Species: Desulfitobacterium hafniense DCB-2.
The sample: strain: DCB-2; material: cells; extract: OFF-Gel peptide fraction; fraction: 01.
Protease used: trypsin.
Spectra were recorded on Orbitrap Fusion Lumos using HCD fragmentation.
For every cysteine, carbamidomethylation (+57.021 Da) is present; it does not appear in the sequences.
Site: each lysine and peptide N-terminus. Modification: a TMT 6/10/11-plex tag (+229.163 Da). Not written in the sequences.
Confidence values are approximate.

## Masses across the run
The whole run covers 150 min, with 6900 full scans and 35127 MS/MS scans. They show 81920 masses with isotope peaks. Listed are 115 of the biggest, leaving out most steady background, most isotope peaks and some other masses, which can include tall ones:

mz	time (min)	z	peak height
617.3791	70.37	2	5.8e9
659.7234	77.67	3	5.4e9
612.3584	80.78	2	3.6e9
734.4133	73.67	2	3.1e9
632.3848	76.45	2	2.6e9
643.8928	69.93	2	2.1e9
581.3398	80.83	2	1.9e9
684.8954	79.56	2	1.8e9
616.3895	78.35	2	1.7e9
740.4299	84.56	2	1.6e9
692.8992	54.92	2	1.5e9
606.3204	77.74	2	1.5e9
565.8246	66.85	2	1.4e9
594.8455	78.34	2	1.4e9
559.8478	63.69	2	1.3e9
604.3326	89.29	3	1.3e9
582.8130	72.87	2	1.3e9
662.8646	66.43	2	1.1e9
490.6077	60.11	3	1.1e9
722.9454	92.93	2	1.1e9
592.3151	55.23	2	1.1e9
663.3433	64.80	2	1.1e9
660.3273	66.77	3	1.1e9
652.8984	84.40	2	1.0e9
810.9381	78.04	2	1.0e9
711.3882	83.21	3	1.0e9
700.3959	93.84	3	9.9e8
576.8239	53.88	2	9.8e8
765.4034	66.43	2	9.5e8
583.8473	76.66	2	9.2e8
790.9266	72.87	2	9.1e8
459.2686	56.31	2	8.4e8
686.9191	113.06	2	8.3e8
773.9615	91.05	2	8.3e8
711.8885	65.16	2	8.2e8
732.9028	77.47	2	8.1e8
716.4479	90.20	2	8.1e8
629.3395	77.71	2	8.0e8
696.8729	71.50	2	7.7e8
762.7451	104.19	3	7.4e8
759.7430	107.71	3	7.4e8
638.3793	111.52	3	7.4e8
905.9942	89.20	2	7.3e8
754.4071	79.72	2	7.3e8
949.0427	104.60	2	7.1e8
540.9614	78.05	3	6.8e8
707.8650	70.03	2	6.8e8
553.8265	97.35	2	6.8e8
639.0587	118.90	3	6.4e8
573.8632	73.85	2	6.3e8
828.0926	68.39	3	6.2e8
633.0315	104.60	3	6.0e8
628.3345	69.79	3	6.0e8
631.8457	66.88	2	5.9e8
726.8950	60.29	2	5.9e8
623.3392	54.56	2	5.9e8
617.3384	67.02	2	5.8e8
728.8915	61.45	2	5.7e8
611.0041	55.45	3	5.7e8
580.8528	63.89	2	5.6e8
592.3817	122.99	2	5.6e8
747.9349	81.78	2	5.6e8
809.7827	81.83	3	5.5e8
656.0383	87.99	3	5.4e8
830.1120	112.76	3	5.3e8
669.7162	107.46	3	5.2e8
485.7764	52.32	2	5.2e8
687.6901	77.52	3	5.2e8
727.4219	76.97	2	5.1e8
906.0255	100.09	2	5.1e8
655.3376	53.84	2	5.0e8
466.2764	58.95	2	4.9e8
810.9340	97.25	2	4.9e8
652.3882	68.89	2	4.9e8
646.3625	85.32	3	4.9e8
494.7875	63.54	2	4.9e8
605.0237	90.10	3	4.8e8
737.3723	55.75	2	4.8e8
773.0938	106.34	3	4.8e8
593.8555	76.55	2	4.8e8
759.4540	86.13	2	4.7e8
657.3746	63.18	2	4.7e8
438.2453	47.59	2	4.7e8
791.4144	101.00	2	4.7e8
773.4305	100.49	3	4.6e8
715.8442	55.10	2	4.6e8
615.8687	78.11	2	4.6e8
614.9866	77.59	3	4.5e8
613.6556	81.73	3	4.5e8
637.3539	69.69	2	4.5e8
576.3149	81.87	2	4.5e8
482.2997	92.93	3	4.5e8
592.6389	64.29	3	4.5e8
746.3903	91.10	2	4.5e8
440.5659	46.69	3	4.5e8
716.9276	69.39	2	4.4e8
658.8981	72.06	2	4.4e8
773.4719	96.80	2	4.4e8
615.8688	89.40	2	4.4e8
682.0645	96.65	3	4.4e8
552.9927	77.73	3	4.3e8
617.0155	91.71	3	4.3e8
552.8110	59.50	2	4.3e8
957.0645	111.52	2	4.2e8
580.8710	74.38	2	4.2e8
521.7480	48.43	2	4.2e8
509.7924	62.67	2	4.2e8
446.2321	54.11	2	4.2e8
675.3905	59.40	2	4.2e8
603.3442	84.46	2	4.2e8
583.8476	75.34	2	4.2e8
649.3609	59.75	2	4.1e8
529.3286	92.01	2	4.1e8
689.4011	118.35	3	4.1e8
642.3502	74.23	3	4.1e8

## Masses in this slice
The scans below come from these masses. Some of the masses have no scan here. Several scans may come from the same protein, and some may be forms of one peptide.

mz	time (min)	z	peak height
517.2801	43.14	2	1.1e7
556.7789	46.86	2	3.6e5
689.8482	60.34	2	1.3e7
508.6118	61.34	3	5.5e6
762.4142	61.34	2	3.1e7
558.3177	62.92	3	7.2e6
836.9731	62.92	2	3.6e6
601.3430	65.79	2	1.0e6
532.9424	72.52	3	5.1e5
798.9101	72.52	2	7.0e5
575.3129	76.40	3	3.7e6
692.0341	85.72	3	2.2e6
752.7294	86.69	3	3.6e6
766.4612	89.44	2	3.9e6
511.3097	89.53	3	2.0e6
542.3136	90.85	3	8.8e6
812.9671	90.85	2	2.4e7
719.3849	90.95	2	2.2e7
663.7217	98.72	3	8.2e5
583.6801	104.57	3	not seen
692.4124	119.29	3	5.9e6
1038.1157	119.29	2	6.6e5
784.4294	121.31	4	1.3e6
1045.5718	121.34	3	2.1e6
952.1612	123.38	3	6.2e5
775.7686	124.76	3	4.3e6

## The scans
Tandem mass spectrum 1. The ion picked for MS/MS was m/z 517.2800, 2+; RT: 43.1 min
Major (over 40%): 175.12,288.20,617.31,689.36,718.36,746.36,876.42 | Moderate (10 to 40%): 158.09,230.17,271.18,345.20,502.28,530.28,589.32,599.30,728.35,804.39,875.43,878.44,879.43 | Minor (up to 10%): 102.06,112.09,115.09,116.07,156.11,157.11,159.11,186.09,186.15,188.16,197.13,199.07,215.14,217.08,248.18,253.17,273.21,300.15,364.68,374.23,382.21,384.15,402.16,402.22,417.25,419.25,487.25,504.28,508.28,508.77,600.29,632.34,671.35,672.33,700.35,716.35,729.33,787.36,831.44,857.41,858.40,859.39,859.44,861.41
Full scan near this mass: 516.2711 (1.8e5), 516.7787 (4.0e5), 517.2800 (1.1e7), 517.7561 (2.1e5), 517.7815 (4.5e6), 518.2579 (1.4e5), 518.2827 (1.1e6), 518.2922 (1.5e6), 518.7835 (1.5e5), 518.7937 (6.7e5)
Matches: {"DGQSEIR": 0.99}
Labelled peaks: 175.12 y(1) | 288.20 y(2) | 417.25 y(3) | 504.28 y(4) | 632.34 y(5) | 689.36 y(6) | 345.20 b(1) | 402.22 b(2) | 530.28 b(3) | 617.31 b(4) | 746.36 b(5) | 859.44 b(6) | 157.11 y(1)-18 | 158.09 y(1)-17 | 271.18 y(2)-17 | 487.25 y(4)-17 | 671.35 y(6)-18 | 672.33 y(6)-17 | 599.30 b(4)-18 | 600.29 b(4)-17 | 728.35 b(5)-18 | 729.33 b(5)-17 | 374.23 a(2) | 502.28 a(3) | 589.32 a(4) | 718.36 a(5) | 831.44 a(6) | 508.28 precursor-18(2+) | 508.77 precursor-17(2+) | 186.09 int(GQ) | 199.07 int(SE-18) | 217.08 int(SE) | 402.16 int(GQSE) | 102.06 immonium E | 112.09 immonium R-17 | 230.17 tag ion

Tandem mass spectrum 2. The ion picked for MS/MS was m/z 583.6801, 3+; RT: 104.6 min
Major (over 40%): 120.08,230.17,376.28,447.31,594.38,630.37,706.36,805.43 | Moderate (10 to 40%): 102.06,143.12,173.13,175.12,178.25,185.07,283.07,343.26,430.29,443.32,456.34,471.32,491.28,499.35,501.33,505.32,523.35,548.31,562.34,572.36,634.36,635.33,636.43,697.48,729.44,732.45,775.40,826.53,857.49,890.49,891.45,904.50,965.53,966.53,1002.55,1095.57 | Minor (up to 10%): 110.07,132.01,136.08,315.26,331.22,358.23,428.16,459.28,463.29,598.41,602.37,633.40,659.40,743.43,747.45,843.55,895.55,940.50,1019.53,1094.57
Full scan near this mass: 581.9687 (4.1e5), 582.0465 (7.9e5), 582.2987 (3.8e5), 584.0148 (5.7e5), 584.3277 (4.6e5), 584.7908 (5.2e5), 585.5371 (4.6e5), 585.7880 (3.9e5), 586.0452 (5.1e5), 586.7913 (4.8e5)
Matches: {"FEEAVVIGIDAK": 0.98}
Labelled peaks: 376.28 y(1) | 447.31 y(2) | 562.34 y(3) | 732.45 y(5) | 635.33 b(3) | 706.36 b(4) | 805.43 b(5) | 904.50 b(6) | 430.29 y(2)-17 | 102.06 immonium E | 120.08 immonium F | 230.17 tag ion
Further peaks fit a co-eluting peptide: TVAEVQDWFAK [z=3] - 501.33 b(3) | 594.38 y(3) | 630.37 b(4) | 729.44 b(5) | 857.49 b(6)

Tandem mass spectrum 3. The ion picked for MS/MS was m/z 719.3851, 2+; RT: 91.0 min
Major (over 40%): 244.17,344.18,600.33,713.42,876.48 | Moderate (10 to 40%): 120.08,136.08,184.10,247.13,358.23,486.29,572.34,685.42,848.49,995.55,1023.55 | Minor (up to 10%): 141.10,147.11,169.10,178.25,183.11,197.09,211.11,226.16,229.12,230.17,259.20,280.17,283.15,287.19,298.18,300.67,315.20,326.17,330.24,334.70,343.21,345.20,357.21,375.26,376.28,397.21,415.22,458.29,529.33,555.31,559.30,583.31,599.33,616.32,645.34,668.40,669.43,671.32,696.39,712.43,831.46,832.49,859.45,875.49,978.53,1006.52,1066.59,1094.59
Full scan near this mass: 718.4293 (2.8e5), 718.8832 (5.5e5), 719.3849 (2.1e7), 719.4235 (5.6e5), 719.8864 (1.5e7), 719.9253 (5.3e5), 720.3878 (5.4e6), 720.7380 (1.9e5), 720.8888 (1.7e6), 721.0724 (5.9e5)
Matches: no confident match

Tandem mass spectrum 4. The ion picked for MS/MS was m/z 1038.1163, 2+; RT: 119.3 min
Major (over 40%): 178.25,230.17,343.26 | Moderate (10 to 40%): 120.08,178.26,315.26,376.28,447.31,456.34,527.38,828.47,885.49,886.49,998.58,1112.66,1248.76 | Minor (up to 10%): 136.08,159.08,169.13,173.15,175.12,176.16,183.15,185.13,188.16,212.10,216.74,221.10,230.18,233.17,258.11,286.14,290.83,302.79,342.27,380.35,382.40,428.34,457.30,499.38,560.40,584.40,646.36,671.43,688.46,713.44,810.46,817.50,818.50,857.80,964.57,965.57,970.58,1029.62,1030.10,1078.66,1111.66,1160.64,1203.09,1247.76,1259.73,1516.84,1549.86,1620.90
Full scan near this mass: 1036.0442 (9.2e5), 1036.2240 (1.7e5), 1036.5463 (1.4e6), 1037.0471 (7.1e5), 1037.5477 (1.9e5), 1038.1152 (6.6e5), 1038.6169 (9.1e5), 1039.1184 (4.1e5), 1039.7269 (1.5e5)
Matches: {"ILAGEDGILFEQLAK": 0.99}
Labelled peaks: 376.28 y(1) | 447.31 y(2) | 560.40 y(3) | 688.46 y(4) | 817.50 y(5) | 964.57 y(6) | 1247.76 y(9) | 343.26 b(1) | 456.34 b(2) | 527.38 b(3) | 584.40 b(4) | 713.44 b(5) | 828.47 b(6) | 885.49 b(7) | 998.58 b(8) | 1111.66 b(9) | 671.43 y(4)-17 | 315.26 a(1) | 428.34 a(2) | 499.38 a(3) | 970.58 a(8) | 185.13 int(LA) | 258.11 int(EQ) | 286.14 int(DGI) | 120.08 immonium F | 230.17 tag ion | 886.49 b(7) iso1

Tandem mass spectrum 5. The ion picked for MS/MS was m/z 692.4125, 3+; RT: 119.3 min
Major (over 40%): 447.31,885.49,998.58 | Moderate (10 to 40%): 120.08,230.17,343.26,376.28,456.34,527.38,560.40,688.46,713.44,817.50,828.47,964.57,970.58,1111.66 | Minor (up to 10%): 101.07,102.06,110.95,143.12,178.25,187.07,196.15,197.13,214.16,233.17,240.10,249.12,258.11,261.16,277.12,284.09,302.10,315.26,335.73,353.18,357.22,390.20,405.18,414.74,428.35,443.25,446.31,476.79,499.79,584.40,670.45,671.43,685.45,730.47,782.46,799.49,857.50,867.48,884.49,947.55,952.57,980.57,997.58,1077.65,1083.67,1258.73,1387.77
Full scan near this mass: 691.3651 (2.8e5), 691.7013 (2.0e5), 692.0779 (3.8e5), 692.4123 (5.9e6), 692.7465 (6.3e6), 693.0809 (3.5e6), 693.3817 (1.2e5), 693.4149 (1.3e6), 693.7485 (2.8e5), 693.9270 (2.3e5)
Same neutral mass as scan 4, at another charge and at about the same time. Shared peaks include that scan's b(8), b(9), y(1), y(2), y(3), y(4), y(5) and y(6).
Matches: {"ILAGEDGILFEQLAK": 0.99}
Labelled peaks: 376.28 y(1) | 447.31 y(2) | 560.40 y(3) | 688.46 y(4) | 817.50 y(5) | 964.57 y(6) | 1077.65 y(7) | 343.26 b(1) | 456.34 b(2) | 527.38 b(3) | 584.40 b(4) | 713.44 b(5) | 828.47 b(6) | 885.49 b(7) | 998.58 b(8) | 1111.66 b(9) | 1258.73 b(10) | 1387.77 b(11) | 670.45 y(4)-18 | 671.43 y(4)-17 | 799.49 y(5)-18 | 947.55 y(6)-17 | 867.48 b(7)-18 | 980.57 b(8)-18 | 315.26 a(1) | 428.35 a(2) | 685.45 a(5) | 857.50 a(7) | 970.58 a(8) | 1083.67 a(9) | 187.07 int(GE) | 233.17 int(LF-28) | 240.10 int(EQ-18) | 249.12 int(FE-28) | 258.11 int(EQ) | 261.16 int(LF) | 277.12 int(FE) | 284.09 int(GED-18) | 302.10 int(GED) | 390.20 int(LFE) | 405.18 int(FEQ) | 101.07 immonium Q | 102.06 immonium E | 120.08 immonium F | 230.17 tag ion

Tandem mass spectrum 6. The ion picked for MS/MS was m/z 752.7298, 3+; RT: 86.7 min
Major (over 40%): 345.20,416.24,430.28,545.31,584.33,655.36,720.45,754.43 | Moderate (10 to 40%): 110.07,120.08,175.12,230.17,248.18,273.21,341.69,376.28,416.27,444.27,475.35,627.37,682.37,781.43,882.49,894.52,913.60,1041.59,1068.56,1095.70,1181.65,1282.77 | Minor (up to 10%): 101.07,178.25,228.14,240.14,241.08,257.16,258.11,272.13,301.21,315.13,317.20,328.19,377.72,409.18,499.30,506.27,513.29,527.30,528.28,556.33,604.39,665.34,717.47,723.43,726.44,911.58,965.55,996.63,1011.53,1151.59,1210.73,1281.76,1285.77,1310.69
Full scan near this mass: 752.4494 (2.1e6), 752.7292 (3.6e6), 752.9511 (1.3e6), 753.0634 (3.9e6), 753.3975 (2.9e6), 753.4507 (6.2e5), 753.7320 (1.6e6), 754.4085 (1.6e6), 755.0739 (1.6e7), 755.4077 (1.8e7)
Matches: {"ADPAAVQEGM[Oxidation]FLVHN[Deamidated]GVVR": 0.99}
Labelled peaks: 175.12 y(1) | 430.28 y(4) | 545.31 y(5) | 682.37 y(6) | 341.69 y(6)(2+) | 781.43 y(7) | 894.52 y(8) | 1041.59 y(9) | 301.21 b(1) | 416.24 b(2) | 513.29 b(3) | 584.33 b(4) | 655.36 b(5) | 754.43 b(6) | 882.49 b(7) | 1011.53 b(8) | 1068.56 b(9) | 257.16 y(2)-17 | 528.28 y(5)-17 | 665.34 y(6)-17 | 1181.65 y(11)-64 | 1310.69 y(12)-64 | 1151.59 b(10)-64 | 273.21 a(1) | 556.33 a(4) | 627.37 a(5) | 726.44 a(6) | 228.14 int(VQ) | 240.14 int(PAA) | 258.11 int(QE) | 272.13 int(N[Deamidated]GV) | 315.13 int(QEG) | 409.18 int(VHN[Deamidated]G) | 101.07 immonium Q | 110.07 immonium H | 120.08 immonium F | 230.17 tag ion

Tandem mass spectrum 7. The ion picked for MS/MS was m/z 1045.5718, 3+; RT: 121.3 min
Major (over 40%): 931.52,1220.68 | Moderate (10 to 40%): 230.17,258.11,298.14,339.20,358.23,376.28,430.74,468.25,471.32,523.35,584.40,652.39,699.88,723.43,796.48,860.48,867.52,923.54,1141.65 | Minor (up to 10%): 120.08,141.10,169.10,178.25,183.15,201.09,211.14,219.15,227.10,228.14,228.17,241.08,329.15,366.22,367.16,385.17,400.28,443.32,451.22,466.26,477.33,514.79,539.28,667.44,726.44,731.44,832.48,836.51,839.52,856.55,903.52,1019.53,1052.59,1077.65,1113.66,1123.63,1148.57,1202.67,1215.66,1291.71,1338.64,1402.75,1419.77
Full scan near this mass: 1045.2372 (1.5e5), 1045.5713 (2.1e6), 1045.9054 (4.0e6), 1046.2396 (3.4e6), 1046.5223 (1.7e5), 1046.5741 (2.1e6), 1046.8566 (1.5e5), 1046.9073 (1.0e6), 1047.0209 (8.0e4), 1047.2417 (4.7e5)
Matches: {"QILM[Oxidation]EAPLQEAFVQAPAESLAEFK": 0.99}
Labelled peaks: 376.28 y(1) | 523.35 y(2) | 652.39 y(3) | 723.43 y(4) | 836.51 y(5) | 923.54 y(6) | 1052.59 y(7) | 1123.63 y(8) | 1220.68 y(9) | 1291.71 y(10) | 1419.77 y(11) | 358.23 b(1) | 471.32 b(2) | 584.40 b(3) | 731.44 b(4) | 860.48 b(5) | 931.52 b(6) | 1141.65 b(8) | 1202.67 y(9)-18 | 1402.75 y(11)-17 | 667.44 b(4)-64 | 796.48 b(5)-64 | 867.52 b(6)-64 | 1077.65 b(8)-64 | 443.32 a(2) | 832.48 a(5) | 903.52 a(6) | 1113.66 a(8) | 141.10 int(AP-28) | 169.10 int(AP) | 183.15 int(PL-28) | 201.09 int(EA) | 211.14 int(PL) | 228.14 int(VQ) | 258.11 int(QE) | 298.14 int(EAP) | 329.15 int(QEA) | 339.20 int(PLQ) | 385.17 int(PAES) | 468.25 int(PLQE) | 539.28 int(PLQEA) | 120.08 immonium F | 230.17 tag ion

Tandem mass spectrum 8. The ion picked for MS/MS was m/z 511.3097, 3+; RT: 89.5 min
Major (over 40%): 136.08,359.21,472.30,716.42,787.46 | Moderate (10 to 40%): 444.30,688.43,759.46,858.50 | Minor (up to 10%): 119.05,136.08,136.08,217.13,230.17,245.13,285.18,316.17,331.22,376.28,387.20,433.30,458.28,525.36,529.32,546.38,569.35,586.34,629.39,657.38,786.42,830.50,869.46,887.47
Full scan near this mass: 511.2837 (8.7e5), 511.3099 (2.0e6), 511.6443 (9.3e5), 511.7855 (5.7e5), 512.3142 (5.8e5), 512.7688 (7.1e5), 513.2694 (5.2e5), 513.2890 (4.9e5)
Matches: {"DLAGAETVLGK": 0.90}
Labelled peaks: 376.28 y(1) | 433.30 y(2) | 546.38 y(3) | 458.28 b(2) | 529.32 b(3) | 586.34 b(4) | 657.38 b(5) | 786.42 b(6) | 887.47 b(7) | 869.46 b(7)-18 | 629.39 a(5) | 230.17 tag ion

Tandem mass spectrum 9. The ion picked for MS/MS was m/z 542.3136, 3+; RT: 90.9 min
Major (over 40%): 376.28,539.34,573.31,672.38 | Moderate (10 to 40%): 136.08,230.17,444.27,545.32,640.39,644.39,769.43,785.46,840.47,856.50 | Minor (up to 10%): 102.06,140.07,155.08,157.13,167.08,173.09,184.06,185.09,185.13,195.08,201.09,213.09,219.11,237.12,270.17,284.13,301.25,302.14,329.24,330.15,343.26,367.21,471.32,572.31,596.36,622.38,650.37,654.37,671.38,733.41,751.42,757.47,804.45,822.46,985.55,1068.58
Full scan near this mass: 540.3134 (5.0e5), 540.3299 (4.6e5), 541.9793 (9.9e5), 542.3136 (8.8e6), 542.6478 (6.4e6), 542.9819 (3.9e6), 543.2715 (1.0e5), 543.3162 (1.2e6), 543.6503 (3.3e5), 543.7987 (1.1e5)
Matches: {"VDEVIAETYK": 0.99}
Labelled peaks: 376.28 y(1) | 539.34 y(2) | 270.17 y(2)(2+) | 640.39 y(3) | 769.43 y(4) | 840.47 y(5) | 329.24 b(1) | 444.27 b(2) | 573.31 b(3) | 672.38 b(4) | 785.46 b(5) | 856.50 b(6) | 985.55 b(7) | 622.38 y(3)-18 | 751.42 y(4)-18 | 822.46 y(5)-18 | 654.37 b(4)-18 | 1068.58 b(8)-18 | 301.25 a(1) | 545.32 a(3) | 644.39 a(4) | 757.47 a(5) | 157.13 int(IA-28) | 173.09 int(AE-28) | 185.13 int(IA) | 201.09 int(AE) | 284.13 int(AET-18) | 302.14 int(AET) | 102.06 immonium E | 136.08 immonium Y | 230.17 tag ion

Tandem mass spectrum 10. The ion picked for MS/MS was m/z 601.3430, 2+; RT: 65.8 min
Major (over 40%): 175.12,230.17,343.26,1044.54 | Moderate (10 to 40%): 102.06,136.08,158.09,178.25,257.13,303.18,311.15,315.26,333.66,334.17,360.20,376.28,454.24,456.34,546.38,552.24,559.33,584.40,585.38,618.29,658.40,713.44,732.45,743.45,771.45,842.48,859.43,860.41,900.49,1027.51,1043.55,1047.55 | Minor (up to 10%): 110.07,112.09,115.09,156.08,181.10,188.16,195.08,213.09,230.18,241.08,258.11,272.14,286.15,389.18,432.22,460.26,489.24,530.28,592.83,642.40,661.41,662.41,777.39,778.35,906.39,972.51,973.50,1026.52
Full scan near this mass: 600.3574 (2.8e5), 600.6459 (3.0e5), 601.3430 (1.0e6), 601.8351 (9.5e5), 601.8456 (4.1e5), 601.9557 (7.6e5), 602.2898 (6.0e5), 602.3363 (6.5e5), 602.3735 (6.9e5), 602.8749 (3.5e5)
Matches: {"LLQEEANR": 0.99}
Labelled peaks: 175.12 y(1) | 360.20 y(3) | 489.24 y(4) | 618.29 y(5) | 859.43 y(7) | 343.26 b(1) | 456.34 b(2) | 584.40 b(3) | 713.44 b(4) | 842.48 b(5) | 158.09 y(1)-17 | 272.14 y(2)-17 | 315.26 a(1) | 592.83 precursor-17(2+) | 102.06 immonium E | 112.09 immonium R-17 | 230.17 tag ion

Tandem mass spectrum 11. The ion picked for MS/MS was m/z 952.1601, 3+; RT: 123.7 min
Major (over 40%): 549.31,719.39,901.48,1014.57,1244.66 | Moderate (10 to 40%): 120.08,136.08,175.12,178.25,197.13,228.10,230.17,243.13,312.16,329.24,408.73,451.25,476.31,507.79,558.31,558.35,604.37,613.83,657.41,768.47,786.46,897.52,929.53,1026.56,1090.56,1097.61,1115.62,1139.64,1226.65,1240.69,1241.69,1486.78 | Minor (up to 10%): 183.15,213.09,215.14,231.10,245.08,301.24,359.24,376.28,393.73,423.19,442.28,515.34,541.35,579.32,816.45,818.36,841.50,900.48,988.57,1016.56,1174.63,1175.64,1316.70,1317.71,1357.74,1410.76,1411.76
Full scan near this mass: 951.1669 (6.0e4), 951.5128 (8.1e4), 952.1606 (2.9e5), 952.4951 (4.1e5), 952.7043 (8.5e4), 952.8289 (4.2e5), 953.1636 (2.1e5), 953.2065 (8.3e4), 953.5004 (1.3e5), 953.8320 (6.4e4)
Matches: {"VFQDPLSGTAASM[Oxidation]TIEENLVM[Oxidation]ALR": 0.99}
Labelled peaks: 175.12 y(1) | 359.24 y(3) | 1090.56 y(9) | 329.24 b(1) | 476.31 b(2) | 604.37 b(3) | 719.39 b(4) | 816.45 b(5) | 929.53 b(6) | 1016.56 b(7) | 1174.63 b(9) | 1316.70 b(11) | 442.28 y(4)-64 | 541.35 y(5)-64 | 768.47 y(7)-64 | 897.52 y(8)-64 | 1026.56 y(9)-64 | 1139.64 y(10)-64 | 1240.69 y(11)-64 | 1486.78 b(13)-64 | 301.24 a(1) | 988.57 a(7) | 120.08 immonium F | 230.17 tag ion | 1175.64 b(9) iso1 | 1241.69 y(11)-64 iso1 | 1317.71 b(11) iso1

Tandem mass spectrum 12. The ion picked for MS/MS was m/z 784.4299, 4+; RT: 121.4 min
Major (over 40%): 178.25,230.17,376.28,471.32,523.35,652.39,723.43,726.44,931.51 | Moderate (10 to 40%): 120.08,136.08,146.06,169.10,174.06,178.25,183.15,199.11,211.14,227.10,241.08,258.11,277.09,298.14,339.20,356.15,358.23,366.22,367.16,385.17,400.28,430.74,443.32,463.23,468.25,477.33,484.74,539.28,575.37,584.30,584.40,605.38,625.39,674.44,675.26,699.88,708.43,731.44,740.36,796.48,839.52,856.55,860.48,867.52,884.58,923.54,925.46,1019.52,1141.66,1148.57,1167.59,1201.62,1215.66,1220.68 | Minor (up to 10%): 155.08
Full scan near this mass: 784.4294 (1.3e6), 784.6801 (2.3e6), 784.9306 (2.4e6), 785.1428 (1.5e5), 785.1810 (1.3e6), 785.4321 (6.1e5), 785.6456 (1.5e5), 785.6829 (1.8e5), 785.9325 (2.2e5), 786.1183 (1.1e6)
Same neutral mass as scan 7, at another charge and at about the same time. Shared peaks include that scan's b(6), b(8), y(1), y(2), y(3), y(4), y(6) and y(9).
Matches: {"QILM[Oxidation]EAPLQEAFVQAPAESLAEFK": 0.99}
Labelled peaks: 376.28 y(1) | 523.35 y(2) | 652.39 y(3) | 723.43 y(4) | 923.54 y(6) | 1220.68 y(9) | 358.23 b(1) | 471.32 b(2) | 584.40 b(3) | 731.44 b(4) | 860.48 b(5) | 931.51 b(6) | 1141.66 b(8) | 796.48 b(5)-64 | 867.52 b(6)-64 | 443.32 a(2) | 298.14 int(EAP) | 339.20 int(PLQ) | 385.17 int(PAES) | 468.25 int(PLQE) | 539.28 int(PLQEA) | 120.08 immonium F | 230.17 tag ion

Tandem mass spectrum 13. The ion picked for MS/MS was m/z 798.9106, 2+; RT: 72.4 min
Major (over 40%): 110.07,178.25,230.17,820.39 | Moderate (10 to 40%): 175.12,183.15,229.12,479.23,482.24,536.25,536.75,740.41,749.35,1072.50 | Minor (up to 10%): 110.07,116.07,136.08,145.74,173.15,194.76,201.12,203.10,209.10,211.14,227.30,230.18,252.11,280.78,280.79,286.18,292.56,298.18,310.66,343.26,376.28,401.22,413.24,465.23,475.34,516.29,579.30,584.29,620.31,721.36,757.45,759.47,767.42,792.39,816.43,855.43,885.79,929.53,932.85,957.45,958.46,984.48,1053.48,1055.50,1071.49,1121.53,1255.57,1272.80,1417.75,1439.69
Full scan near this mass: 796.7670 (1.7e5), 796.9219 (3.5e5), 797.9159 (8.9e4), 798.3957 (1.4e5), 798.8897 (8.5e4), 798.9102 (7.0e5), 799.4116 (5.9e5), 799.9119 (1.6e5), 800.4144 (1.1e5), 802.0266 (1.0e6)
Matches: {"SSSEEAHNLPISP": 0.90}
Labelled peaks: 116.07 y(1) | 203.10 y(2) | 413.24 y(4) | 620.31 b(4) | 749.35 b(5) | 820.39 b(6) | 957.45 b(7) | 479.23 b(7)(2+) | 1071.49 b(8) | 536.25 b(8)(2+) | 298.18 y(3)-18 | 1053.48 b(8)-18 | 584.29 b(9)-17(2+) | 721.36 a(5) | 792.39 a(6) | 110.07 immonium H | 230.17 tag ion | 958.46 b(7) iso1

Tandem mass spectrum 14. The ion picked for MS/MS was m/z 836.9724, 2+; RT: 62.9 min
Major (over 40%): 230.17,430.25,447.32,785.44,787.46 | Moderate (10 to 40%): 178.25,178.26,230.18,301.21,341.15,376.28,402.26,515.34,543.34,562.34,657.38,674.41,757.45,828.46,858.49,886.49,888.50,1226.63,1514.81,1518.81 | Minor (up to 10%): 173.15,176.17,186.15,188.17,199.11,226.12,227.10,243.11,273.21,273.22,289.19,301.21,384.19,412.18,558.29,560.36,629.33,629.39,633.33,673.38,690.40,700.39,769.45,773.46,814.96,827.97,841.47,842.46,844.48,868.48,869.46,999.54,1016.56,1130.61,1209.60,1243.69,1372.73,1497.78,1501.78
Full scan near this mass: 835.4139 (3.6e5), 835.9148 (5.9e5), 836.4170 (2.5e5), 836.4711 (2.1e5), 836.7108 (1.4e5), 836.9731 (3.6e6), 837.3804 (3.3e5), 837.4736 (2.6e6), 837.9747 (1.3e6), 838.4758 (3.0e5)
Matches: {"AELNQTPQDAK": 0.99}
Labelled peaks: 376.28 y(1) | 447.32 y(2) | 562.34 y(3) | 690.40 y(4) | 787.46 y(5) | 888.50 y(6) | 1016.56 y(7) | 1130.61 y(8) | 1243.69 y(9) | 1372.73 y(10) | 301.21 b(1) | 430.25 b(2) | 543.34 b(3) | 657.38 b(4) | 785.44 b(5) | 886.49 b(6) | 1226.63 b(9) | 673.38 y(4)-17 | 769.45 y(5)-18 | 999.54 y(7)-17 | 868.48 b(6)-18 | 869.46 b(6)-17 | 1209.60 b(9)-17 | 273.21 a(1) | 402.26 a(2) | 515.34 a(3) | 629.39 a(4) | 757.45 a(5) | 858.49 a(6) | 827.97 precursor-18(2+) | 828.46 precursor-17(2+) | 199.11 int(TP) | 226.12 int(PQ) | 243.11 int(NQ) | 341.15 int(PQD) | 412.18 int(PQDA) | 230.17 tag ion

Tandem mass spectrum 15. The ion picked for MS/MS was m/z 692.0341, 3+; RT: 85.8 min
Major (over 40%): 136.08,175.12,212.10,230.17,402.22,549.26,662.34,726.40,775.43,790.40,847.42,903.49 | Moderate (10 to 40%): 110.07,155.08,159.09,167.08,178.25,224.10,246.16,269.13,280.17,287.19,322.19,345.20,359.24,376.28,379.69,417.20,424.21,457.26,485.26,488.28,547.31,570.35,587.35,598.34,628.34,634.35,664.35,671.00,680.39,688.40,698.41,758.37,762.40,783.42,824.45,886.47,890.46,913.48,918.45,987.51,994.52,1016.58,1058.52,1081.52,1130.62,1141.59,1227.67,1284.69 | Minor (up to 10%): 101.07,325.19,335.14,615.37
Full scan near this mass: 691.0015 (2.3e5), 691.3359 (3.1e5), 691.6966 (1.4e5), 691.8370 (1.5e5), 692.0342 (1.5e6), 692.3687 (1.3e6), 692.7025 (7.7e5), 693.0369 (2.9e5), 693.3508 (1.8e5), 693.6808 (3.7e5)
Matches: {"DGM[Oxidation]LQGPNIQSTVELAR": 0.99}
Labelled peaks: 175.12 y(1) | 246.16 y(2) | 359.24 y(3) | 488.28 y(4) | 587.35 y(5) | 688.40 y(6) | 775.43 y(7) | 903.49 y(8) | 1016.58 y(9) | 1130.62 y(10) | 1227.67 y(11) | 1284.69 y(12) | 345.20 b(1) | 402.22 b(2) | 549.26 b(3) | 662.34 b(4) | 790.40 b(5) | 847.42 b(6) | 1058.52 b(8) | 886.47 y(8)-17 | 485.26 b(3)-64 | 598.34 b(4)-64 | 726.40 b(5)-64 | 783.42 b(6)-64 | 994.52 b(8)-64 | 634.35 a(4) | 762.40 a(5) | 155.08 int(GP) | 212.10 int(PN) | 269.13 int(GPN) | 325.19 int(PNI) | 417.20 int(STVE) | 101.07 immonium Q | 230.17 tag ion

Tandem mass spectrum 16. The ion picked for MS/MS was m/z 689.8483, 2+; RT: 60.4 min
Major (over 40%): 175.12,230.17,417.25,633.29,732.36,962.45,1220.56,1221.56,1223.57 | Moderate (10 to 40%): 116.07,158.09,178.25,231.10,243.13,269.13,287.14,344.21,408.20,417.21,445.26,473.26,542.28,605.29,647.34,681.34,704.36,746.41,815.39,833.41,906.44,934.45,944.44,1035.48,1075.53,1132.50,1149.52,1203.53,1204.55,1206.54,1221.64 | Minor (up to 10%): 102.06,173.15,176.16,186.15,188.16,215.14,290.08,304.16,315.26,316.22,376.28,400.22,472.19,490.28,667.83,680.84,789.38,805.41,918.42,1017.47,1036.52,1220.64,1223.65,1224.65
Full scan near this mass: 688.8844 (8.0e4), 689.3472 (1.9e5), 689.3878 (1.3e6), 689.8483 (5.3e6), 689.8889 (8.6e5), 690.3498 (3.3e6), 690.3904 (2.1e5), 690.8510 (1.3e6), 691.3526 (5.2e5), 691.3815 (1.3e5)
Matches: {"NECVTEIER": 0.99}
Labelled peaks: 175.12 y(1) | 304.16 y(2) | 417.25 y(3) | 647.34 y(5) | 746.41 y(6) | 906.44 y(7) | 1035.48 y(8) | 344.21 b(1) | 473.26 b(2) | 633.29 b(3) | 732.36 b(4) | 833.41 b(5) | 962.45 b(6) | 1075.53 b(7) | 158.09 y(1)-17 | 287.14 y(2)-17 | 400.22 y(3)-17 | 1017.47 y(8)-18 | 815.39 b(5)-18 | 944.44 b(6)-18 | 316.22 a(1) | 445.26 a(2) | 605.29 a(3) | 704.36 a(4) | 805.41 a(5) | 934.45 a(6) | 680.84 precursor-18(2+) | 681.34 precursor-17(2+) | 215.14 int(EI-28) | 231.10 int(TE) | 243.13 int(EI) | 290.08 int(EC) | 102.06 immonium E | 230.17 tag ion

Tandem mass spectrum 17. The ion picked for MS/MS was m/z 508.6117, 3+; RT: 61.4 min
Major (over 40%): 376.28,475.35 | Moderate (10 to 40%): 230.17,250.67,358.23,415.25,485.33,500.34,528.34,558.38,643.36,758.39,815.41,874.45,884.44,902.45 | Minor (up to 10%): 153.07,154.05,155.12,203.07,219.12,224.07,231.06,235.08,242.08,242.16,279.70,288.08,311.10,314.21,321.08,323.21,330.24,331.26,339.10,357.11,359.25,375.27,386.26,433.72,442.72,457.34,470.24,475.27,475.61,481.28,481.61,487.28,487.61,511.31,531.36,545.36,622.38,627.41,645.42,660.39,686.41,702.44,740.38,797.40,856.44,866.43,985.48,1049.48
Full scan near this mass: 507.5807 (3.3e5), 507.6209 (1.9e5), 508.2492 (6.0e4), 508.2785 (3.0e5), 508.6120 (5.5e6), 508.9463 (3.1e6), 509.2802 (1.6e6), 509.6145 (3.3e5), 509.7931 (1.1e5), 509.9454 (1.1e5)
Matches: {"QGIDDGSM[Oxidation]VK": 0.99}
Labelled peaks: 376.28 y(1) | 475.35 y(2) | 622.38 y(3) | 358.23 b(1) | 415.25 b(2) | 528.34 b(3) | 643.36 b(4) | 758.39 b(5) | 815.41 b(6) | 902.45 b(7) | 1049.48 b(8) | 359.25 y(1)-17 | 457.34 y(2)-18 | 558.38 y(3)-64 | 645.42 y(4)-64 | 702.44 y(5)-64 | 511.31 b(3)-17 | 740.38 b(5)-18 | 797.40 b(6)-18 | 884.44 b(7)-18 | 985.48 b(8)-64 | 330.24 a(1) | 500.34 a(3) | 874.45 a(7) | 487.28 precursor-64(3+) | 203.07 int(DD-28) | 231.06 int(DD) | 235.08 int(SM[Oxidation]) | 288.08 int(DDG) | 230.17 tag ion

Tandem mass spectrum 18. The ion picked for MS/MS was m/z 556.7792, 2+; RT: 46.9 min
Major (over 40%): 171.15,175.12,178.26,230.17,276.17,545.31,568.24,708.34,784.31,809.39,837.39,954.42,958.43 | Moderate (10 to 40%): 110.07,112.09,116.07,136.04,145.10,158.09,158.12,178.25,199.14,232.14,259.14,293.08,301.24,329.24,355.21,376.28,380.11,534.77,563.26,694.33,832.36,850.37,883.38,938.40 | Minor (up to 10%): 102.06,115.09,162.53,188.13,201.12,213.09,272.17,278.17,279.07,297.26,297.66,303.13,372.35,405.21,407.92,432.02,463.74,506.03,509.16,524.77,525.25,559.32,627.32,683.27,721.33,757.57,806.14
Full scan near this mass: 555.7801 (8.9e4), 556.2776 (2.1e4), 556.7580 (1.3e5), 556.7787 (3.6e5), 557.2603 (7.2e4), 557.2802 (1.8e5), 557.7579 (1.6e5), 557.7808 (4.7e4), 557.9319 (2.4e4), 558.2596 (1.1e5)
Matches: {"VTDM[Dioxidation]ETR": 0.90}
Labelled peaks: 175.12 y(1) | 276.17 y(2) | 405.21 y(3) | 568.24 y(4) | 683.27 y(5) | 784.31 y(6) | 329.24 b(1) | 545.31 b(3) | 708.34 b(4) | 837.39 b(5) | 158.09 y(1)-17 | 259.14 y(2)-17 | 301.24 a(1) | 809.39 a(5) | 380.11 int(TDM[Dioxidation]) | 509.16 int(TDM[Dioxidation]E) | 102.06 immonium E | 112.09 immonium R-17 | 230.17 tag ion

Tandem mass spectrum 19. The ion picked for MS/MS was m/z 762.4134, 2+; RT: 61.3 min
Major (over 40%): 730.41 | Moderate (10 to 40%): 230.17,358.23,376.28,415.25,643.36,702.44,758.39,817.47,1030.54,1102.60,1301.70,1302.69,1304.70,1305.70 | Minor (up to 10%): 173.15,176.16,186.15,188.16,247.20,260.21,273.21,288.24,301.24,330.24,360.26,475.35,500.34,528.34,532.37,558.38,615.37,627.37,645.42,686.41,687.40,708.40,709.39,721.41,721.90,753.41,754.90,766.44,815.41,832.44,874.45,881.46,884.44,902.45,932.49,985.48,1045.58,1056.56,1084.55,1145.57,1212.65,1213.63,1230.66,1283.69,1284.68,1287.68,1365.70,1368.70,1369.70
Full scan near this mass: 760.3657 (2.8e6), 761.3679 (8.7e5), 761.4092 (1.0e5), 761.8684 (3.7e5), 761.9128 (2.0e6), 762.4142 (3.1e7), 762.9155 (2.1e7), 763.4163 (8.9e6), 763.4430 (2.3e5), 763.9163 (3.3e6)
The same neutral mass as scan 17, in a different charge state and at about the same time. Shared peaks include that scan's b(2), b(3), b(4), b(5), b(6), b(7), y(1) and y(2).
Matches: {"QGIDDGSM[Oxidation]VK": 0.99}
Labelled peaks: 376.28 y(1) | 475.35 y(2) | 766.44 y(5) | 881.46 y(6) | 358.23 b(1) | 415.25 b(2) | 528.34 b(3) | 643.36 b(4) | 758.39 b(5) | 815.41 b(6) | 902.45 b(7) | 558.38 y(3)-64 | 645.42 y(4)-64 | 702.44 y(5)-64 | 817.47 y(6)-64 | 932.49 y(7)-64 | 1045.58 y(8)-64 | 1102.60 y(9)-64 | 884.44 b(7)-18 | 985.48 b(8)-64 | 1084.55 b(9)-64 | 330.24 a(1) | 500.34 a(3) | 615.37 a(4) | 874.45 a(7) | 730.41 precursor-64(2+) | 753.41 precursor-18(2+) | 230.17 tag ion

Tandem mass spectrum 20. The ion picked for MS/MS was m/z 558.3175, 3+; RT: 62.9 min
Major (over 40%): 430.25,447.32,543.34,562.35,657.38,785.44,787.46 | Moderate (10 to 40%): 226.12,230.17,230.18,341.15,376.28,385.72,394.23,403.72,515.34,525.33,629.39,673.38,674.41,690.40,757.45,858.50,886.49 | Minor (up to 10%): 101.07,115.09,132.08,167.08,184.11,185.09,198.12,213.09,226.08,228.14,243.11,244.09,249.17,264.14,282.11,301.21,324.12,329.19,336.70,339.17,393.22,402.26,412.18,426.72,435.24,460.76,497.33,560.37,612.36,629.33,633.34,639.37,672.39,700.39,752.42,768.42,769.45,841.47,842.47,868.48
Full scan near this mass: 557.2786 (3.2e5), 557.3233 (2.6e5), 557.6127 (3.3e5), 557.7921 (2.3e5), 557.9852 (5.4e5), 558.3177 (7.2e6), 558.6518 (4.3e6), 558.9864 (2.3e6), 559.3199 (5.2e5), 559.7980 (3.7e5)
The same neutral mass as scan 14, in a different charge state and at about the same time. The peaks in common include that scan's b(4), b(5), b(6), y(1), y(2), y(3), y(4) and y(5).
Matches: {"AELNQTPQDAK": 0.99}
Labelled peaks: 376.28 y(1) | 447.32 y(2) | 562.35 y(3) | 690.40 y(4) | 787.46 y(5) | 394.23 y(5)(2+) | 301.21 b(1) | 430.25 b(2) | 543.34 b(3) | 657.38 b(4) | 785.44 b(5) | 886.49 b(6) | 672.39 y(4)-18 | 673.38 y(4)-17 | 336.70 y(4)-18(2+) | 769.45 y(5)-18 | 385.72 y(5)-17(2+) | 525.33 b(3)-18 | 639.37 b(4)-18 | 768.42 b(5)-17 | 868.48 b(6)-18 | 402.26 a(2) | 515.34 a(3) | 629.39 a(4) | 757.45 a(5) | 858.50 a(6) | 198.12 int(PQ-28) | 226.12 int(PQ) | 228.14 int(LN) | 243.11 int(NQ) | 244.09 int(QD) | 341.15 int(PQD) | 412.18 int(PQDA) | 101.07 immonium Q | 230.17 tag ion

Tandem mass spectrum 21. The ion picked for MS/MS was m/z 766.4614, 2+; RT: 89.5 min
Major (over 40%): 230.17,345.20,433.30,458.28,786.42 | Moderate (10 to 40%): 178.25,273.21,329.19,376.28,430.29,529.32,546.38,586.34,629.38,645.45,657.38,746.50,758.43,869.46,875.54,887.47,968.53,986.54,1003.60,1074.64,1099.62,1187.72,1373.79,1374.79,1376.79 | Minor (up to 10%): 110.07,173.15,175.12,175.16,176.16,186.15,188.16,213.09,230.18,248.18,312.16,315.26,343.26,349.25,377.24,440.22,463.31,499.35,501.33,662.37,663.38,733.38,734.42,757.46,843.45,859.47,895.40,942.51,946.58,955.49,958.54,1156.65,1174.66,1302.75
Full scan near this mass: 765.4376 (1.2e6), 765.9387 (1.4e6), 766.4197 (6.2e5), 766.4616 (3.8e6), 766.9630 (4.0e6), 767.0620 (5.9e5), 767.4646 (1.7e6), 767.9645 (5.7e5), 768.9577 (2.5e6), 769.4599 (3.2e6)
Same neutral mass as scan 8, in a different charge state and at about the same time. The peaks in common include that scan's b(3), b(4), b(5), b(6), b(7), y(1), y(2) and y(3).
Matches: {"DLAGAETVLGK": 0.99}
Labelled peaks: 376.28 y(1) | 433.30 y(2) | 546.38 y(3) | 645.45 y(4) | 746.50 y(5) | 875.54 y(6) | 946.58 y(7) | 1003.60 y(8) | 1074.64 y(9) | 1187.72 y(10) | 345.20 b(1) | 458.28 b(2) | 529.32 b(3) | 586.34 b(4) | 657.38 b(5) | 786.42 b(6) | 887.47 b(7) | 986.54 b(8) | 1099.62 b(9) | 1156.65 b(10) | 869.46 b(7)-18 | 968.53 b(8)-18 | 430.29 a(2) | 501.33 a(3) | 629.38 a(5) | 758.43 a(6) | 859.47 a(7) | 958.54 a(8) | 757.46 precursor-18(2+) | 230.17 tag ion

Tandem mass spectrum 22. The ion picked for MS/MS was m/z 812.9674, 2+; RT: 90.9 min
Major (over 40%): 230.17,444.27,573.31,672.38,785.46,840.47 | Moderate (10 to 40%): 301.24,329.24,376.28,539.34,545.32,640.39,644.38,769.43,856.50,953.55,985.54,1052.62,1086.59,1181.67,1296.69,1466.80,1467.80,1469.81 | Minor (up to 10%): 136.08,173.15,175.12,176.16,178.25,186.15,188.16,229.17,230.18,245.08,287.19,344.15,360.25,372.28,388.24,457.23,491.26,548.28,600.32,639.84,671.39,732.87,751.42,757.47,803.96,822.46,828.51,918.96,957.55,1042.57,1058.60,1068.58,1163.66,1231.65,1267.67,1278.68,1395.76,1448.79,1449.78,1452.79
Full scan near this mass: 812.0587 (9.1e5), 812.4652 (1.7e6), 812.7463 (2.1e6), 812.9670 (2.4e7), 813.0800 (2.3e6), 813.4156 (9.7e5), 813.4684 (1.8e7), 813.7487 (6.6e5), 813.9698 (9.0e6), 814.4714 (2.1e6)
The same neutral mass as scan 9, in a different charge state and at about the same time. The peaks in common include scan 9's b(5), b(6), b(7), y(1), y(2), y(3), y(4) and y(5).
Matches: {"VDEVIAETYK": 0.99}
Labelled peaks: 376.28 y(1) | 539.34 y(2) | 640.39 y(3) | 769.43 y(4) | 840.47 y(5) | 953.55 y(6) | 1052.62 y(7) | 1181.67 y(8) | 1296.69 y(9) | 329.24 b(1) | 444.27 b(2) | 573.31 b(3) | 672.38 b(4) | 785.46 b(5) | 856.50 b(6) | 985.54 b(7) | 1086.59 b(8) | 751.42 y(4)-18 | 822.46 y(5)-18 | 1163.66 y(8)-18 | 1278.68 y(9)-18 | 639.84 y(9)-18(2+) | 1068.58 b(8)-18 | 1231.65 b(9)-18 | 301.24 a(1) | 545.32 a(3) | 644.38 a(4) | 757.47 a(5) | 828.51 a(6) | 957.55 a(7) | 1058.60 a(8) | 803.96 precursor-18(2+) | 245.08 int(DE) | 344.15 int(DEV) | 457.23 int(DEVI) | 136.08 immonium Y | 230.17 tag ion

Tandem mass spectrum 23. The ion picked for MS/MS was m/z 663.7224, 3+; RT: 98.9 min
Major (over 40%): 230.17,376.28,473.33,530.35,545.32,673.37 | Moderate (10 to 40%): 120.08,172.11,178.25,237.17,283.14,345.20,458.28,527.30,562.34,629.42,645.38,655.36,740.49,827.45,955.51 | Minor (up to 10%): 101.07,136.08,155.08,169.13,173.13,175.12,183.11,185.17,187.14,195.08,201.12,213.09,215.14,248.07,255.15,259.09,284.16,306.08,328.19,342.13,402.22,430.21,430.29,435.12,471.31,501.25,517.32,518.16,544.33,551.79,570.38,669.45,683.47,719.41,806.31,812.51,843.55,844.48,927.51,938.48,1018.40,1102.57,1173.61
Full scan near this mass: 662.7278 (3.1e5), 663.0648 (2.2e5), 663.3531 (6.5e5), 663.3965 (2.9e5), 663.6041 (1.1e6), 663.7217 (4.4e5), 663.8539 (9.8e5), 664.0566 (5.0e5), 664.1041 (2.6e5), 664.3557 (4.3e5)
Matches: {"IIVGGAPVTQDFADK": 0.90}
Labelled peaks: 376.28 y(1) | 562.34 y(3) | 669.45 b(5) | 740.49 b(6) | 544.33 y(3)-18 | 545.32 y(3)-17 | 101.07 immonium Q | 120.08 immonium F | 230.17 tag ion

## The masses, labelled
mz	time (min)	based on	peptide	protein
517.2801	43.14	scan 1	DGQSEIR	pfkA
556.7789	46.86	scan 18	VTDM[Dioxidation]ETR	pfkA
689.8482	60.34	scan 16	NECVTEIER	Molybdopterin converting factor, subunit 2 (B8FYF7)
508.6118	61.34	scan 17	QGIDDGSM[Oxidation]VK	Molybdopterin converting factor, subunit 2 (B8FYF7)
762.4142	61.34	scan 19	QGIDDGSM[Oxidation]VK	Molybdopterin converting factor, subunit 2 (B8FYF7)
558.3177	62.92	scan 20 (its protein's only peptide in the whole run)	AELNQTPQDAK	FMN-binding domain protein (B8FVZ5) (rests on one peptide)
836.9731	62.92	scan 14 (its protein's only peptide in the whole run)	AELNQTPQDAK	FMN-binding domain protein (B8FVZ5) (rests on one peptide)
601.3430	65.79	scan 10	LLQEEANR	hisA
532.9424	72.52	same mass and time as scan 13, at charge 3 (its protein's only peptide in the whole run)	SSSEEAHNLPISP	Cyclic nucleotide-binding protein (B8FVY0) (rests on one peptide)
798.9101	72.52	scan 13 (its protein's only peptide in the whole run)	SSSEEAHNLPISP	Cyclic nucleotide-binding protein (B8FVY0) (rests on one peptide)
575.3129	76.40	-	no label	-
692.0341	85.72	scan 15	DGM[Oxidation]LQGPNIQSTVELAR	hisA
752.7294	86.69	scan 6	ADPAAVQEGM[Oxidation]FLVHN[Deamidated]GVVR	Molybdopterin converting factor, subunit 2 (B8FYF7)
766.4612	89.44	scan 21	DLAGAETVLGK	Peptidase U62 modulator of DNA gyrase (B8FT80)
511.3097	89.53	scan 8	DLAGAETVLGK	Peptidase U62 modulator of DNA gyrase (B8FT80)
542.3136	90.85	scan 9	VDEVIAETYK	Molybdopterin converting factor, subunit 2 (B8FYF7)
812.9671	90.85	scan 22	VDEVIAETYK	Molybdopterin converting factor, subunit 2 (B8FYF7)
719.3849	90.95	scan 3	no label	-
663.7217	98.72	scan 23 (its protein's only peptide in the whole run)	IIVGGAPVTQDFADK	Cobalamin B12-binding domain protein (B8FW55) (rests on one peptide)
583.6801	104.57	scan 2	FEEAVVIGIDAK	hisA
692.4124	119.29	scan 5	ILAGEDGILFEQLAK	Peptidase U62 modulator of DNA gyrase (B8FT80)
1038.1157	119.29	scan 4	ILAGEDGILFEQLAK	Peptidase U62 modulator of DNA gyrase (B8FT80)
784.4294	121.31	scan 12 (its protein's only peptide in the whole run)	QILM[Oxidation]EAPLQEAFVQAPAESLAEFK	Transport permease protein (B8G1K5) (rests on one peptide)
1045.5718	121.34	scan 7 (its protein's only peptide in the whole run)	QILM[Oxidation]EAPLQEAFVQAPAESLAEFK	Transport permease protein (B8G1K5) (rests on one peptide)
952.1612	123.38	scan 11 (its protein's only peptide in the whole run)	VFQDPLSGTAASM[Oxidation]TIEENLVM[Oxidation]ALR	ABC transporter related (B8FXD5) (rests on one peptide)
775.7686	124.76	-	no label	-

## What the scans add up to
- Scans 1 and 18: 2 peptides of ATP-dependent 6-phosphofructokinase (pfkA, B8FUE2). These scans cover residues 10-16 and 285-291 of its 373 residues.
- Scans 2, 10 and 15: 3 peptides of 1-(5-phosphoribosyl)-5-[(5-phosphoribosylamino)methylideneamino] imidazole-4-carboxamide isomerase (hisA, B8FP23). These scans cover residues 122-133, 173-189 and 209-216 of its 250 residues.
- Scans 4, 5, 8 and 21: 2 peptides of Peptidase U62 modulator of DNA gyrase (Dhaf_4087, B8FT80). These scans cover residues 129-143 and 412-422 of its 440 residues.
- Scans 6, 9, 16, 17, 19 and 22: 4 peptides of Molybdopterin converting factor, subunit 2 (Dhaf_0984, B8FYF7). These scans cover residues 22-40, 49-58, 69-78 and 126-134 of its 135 residues.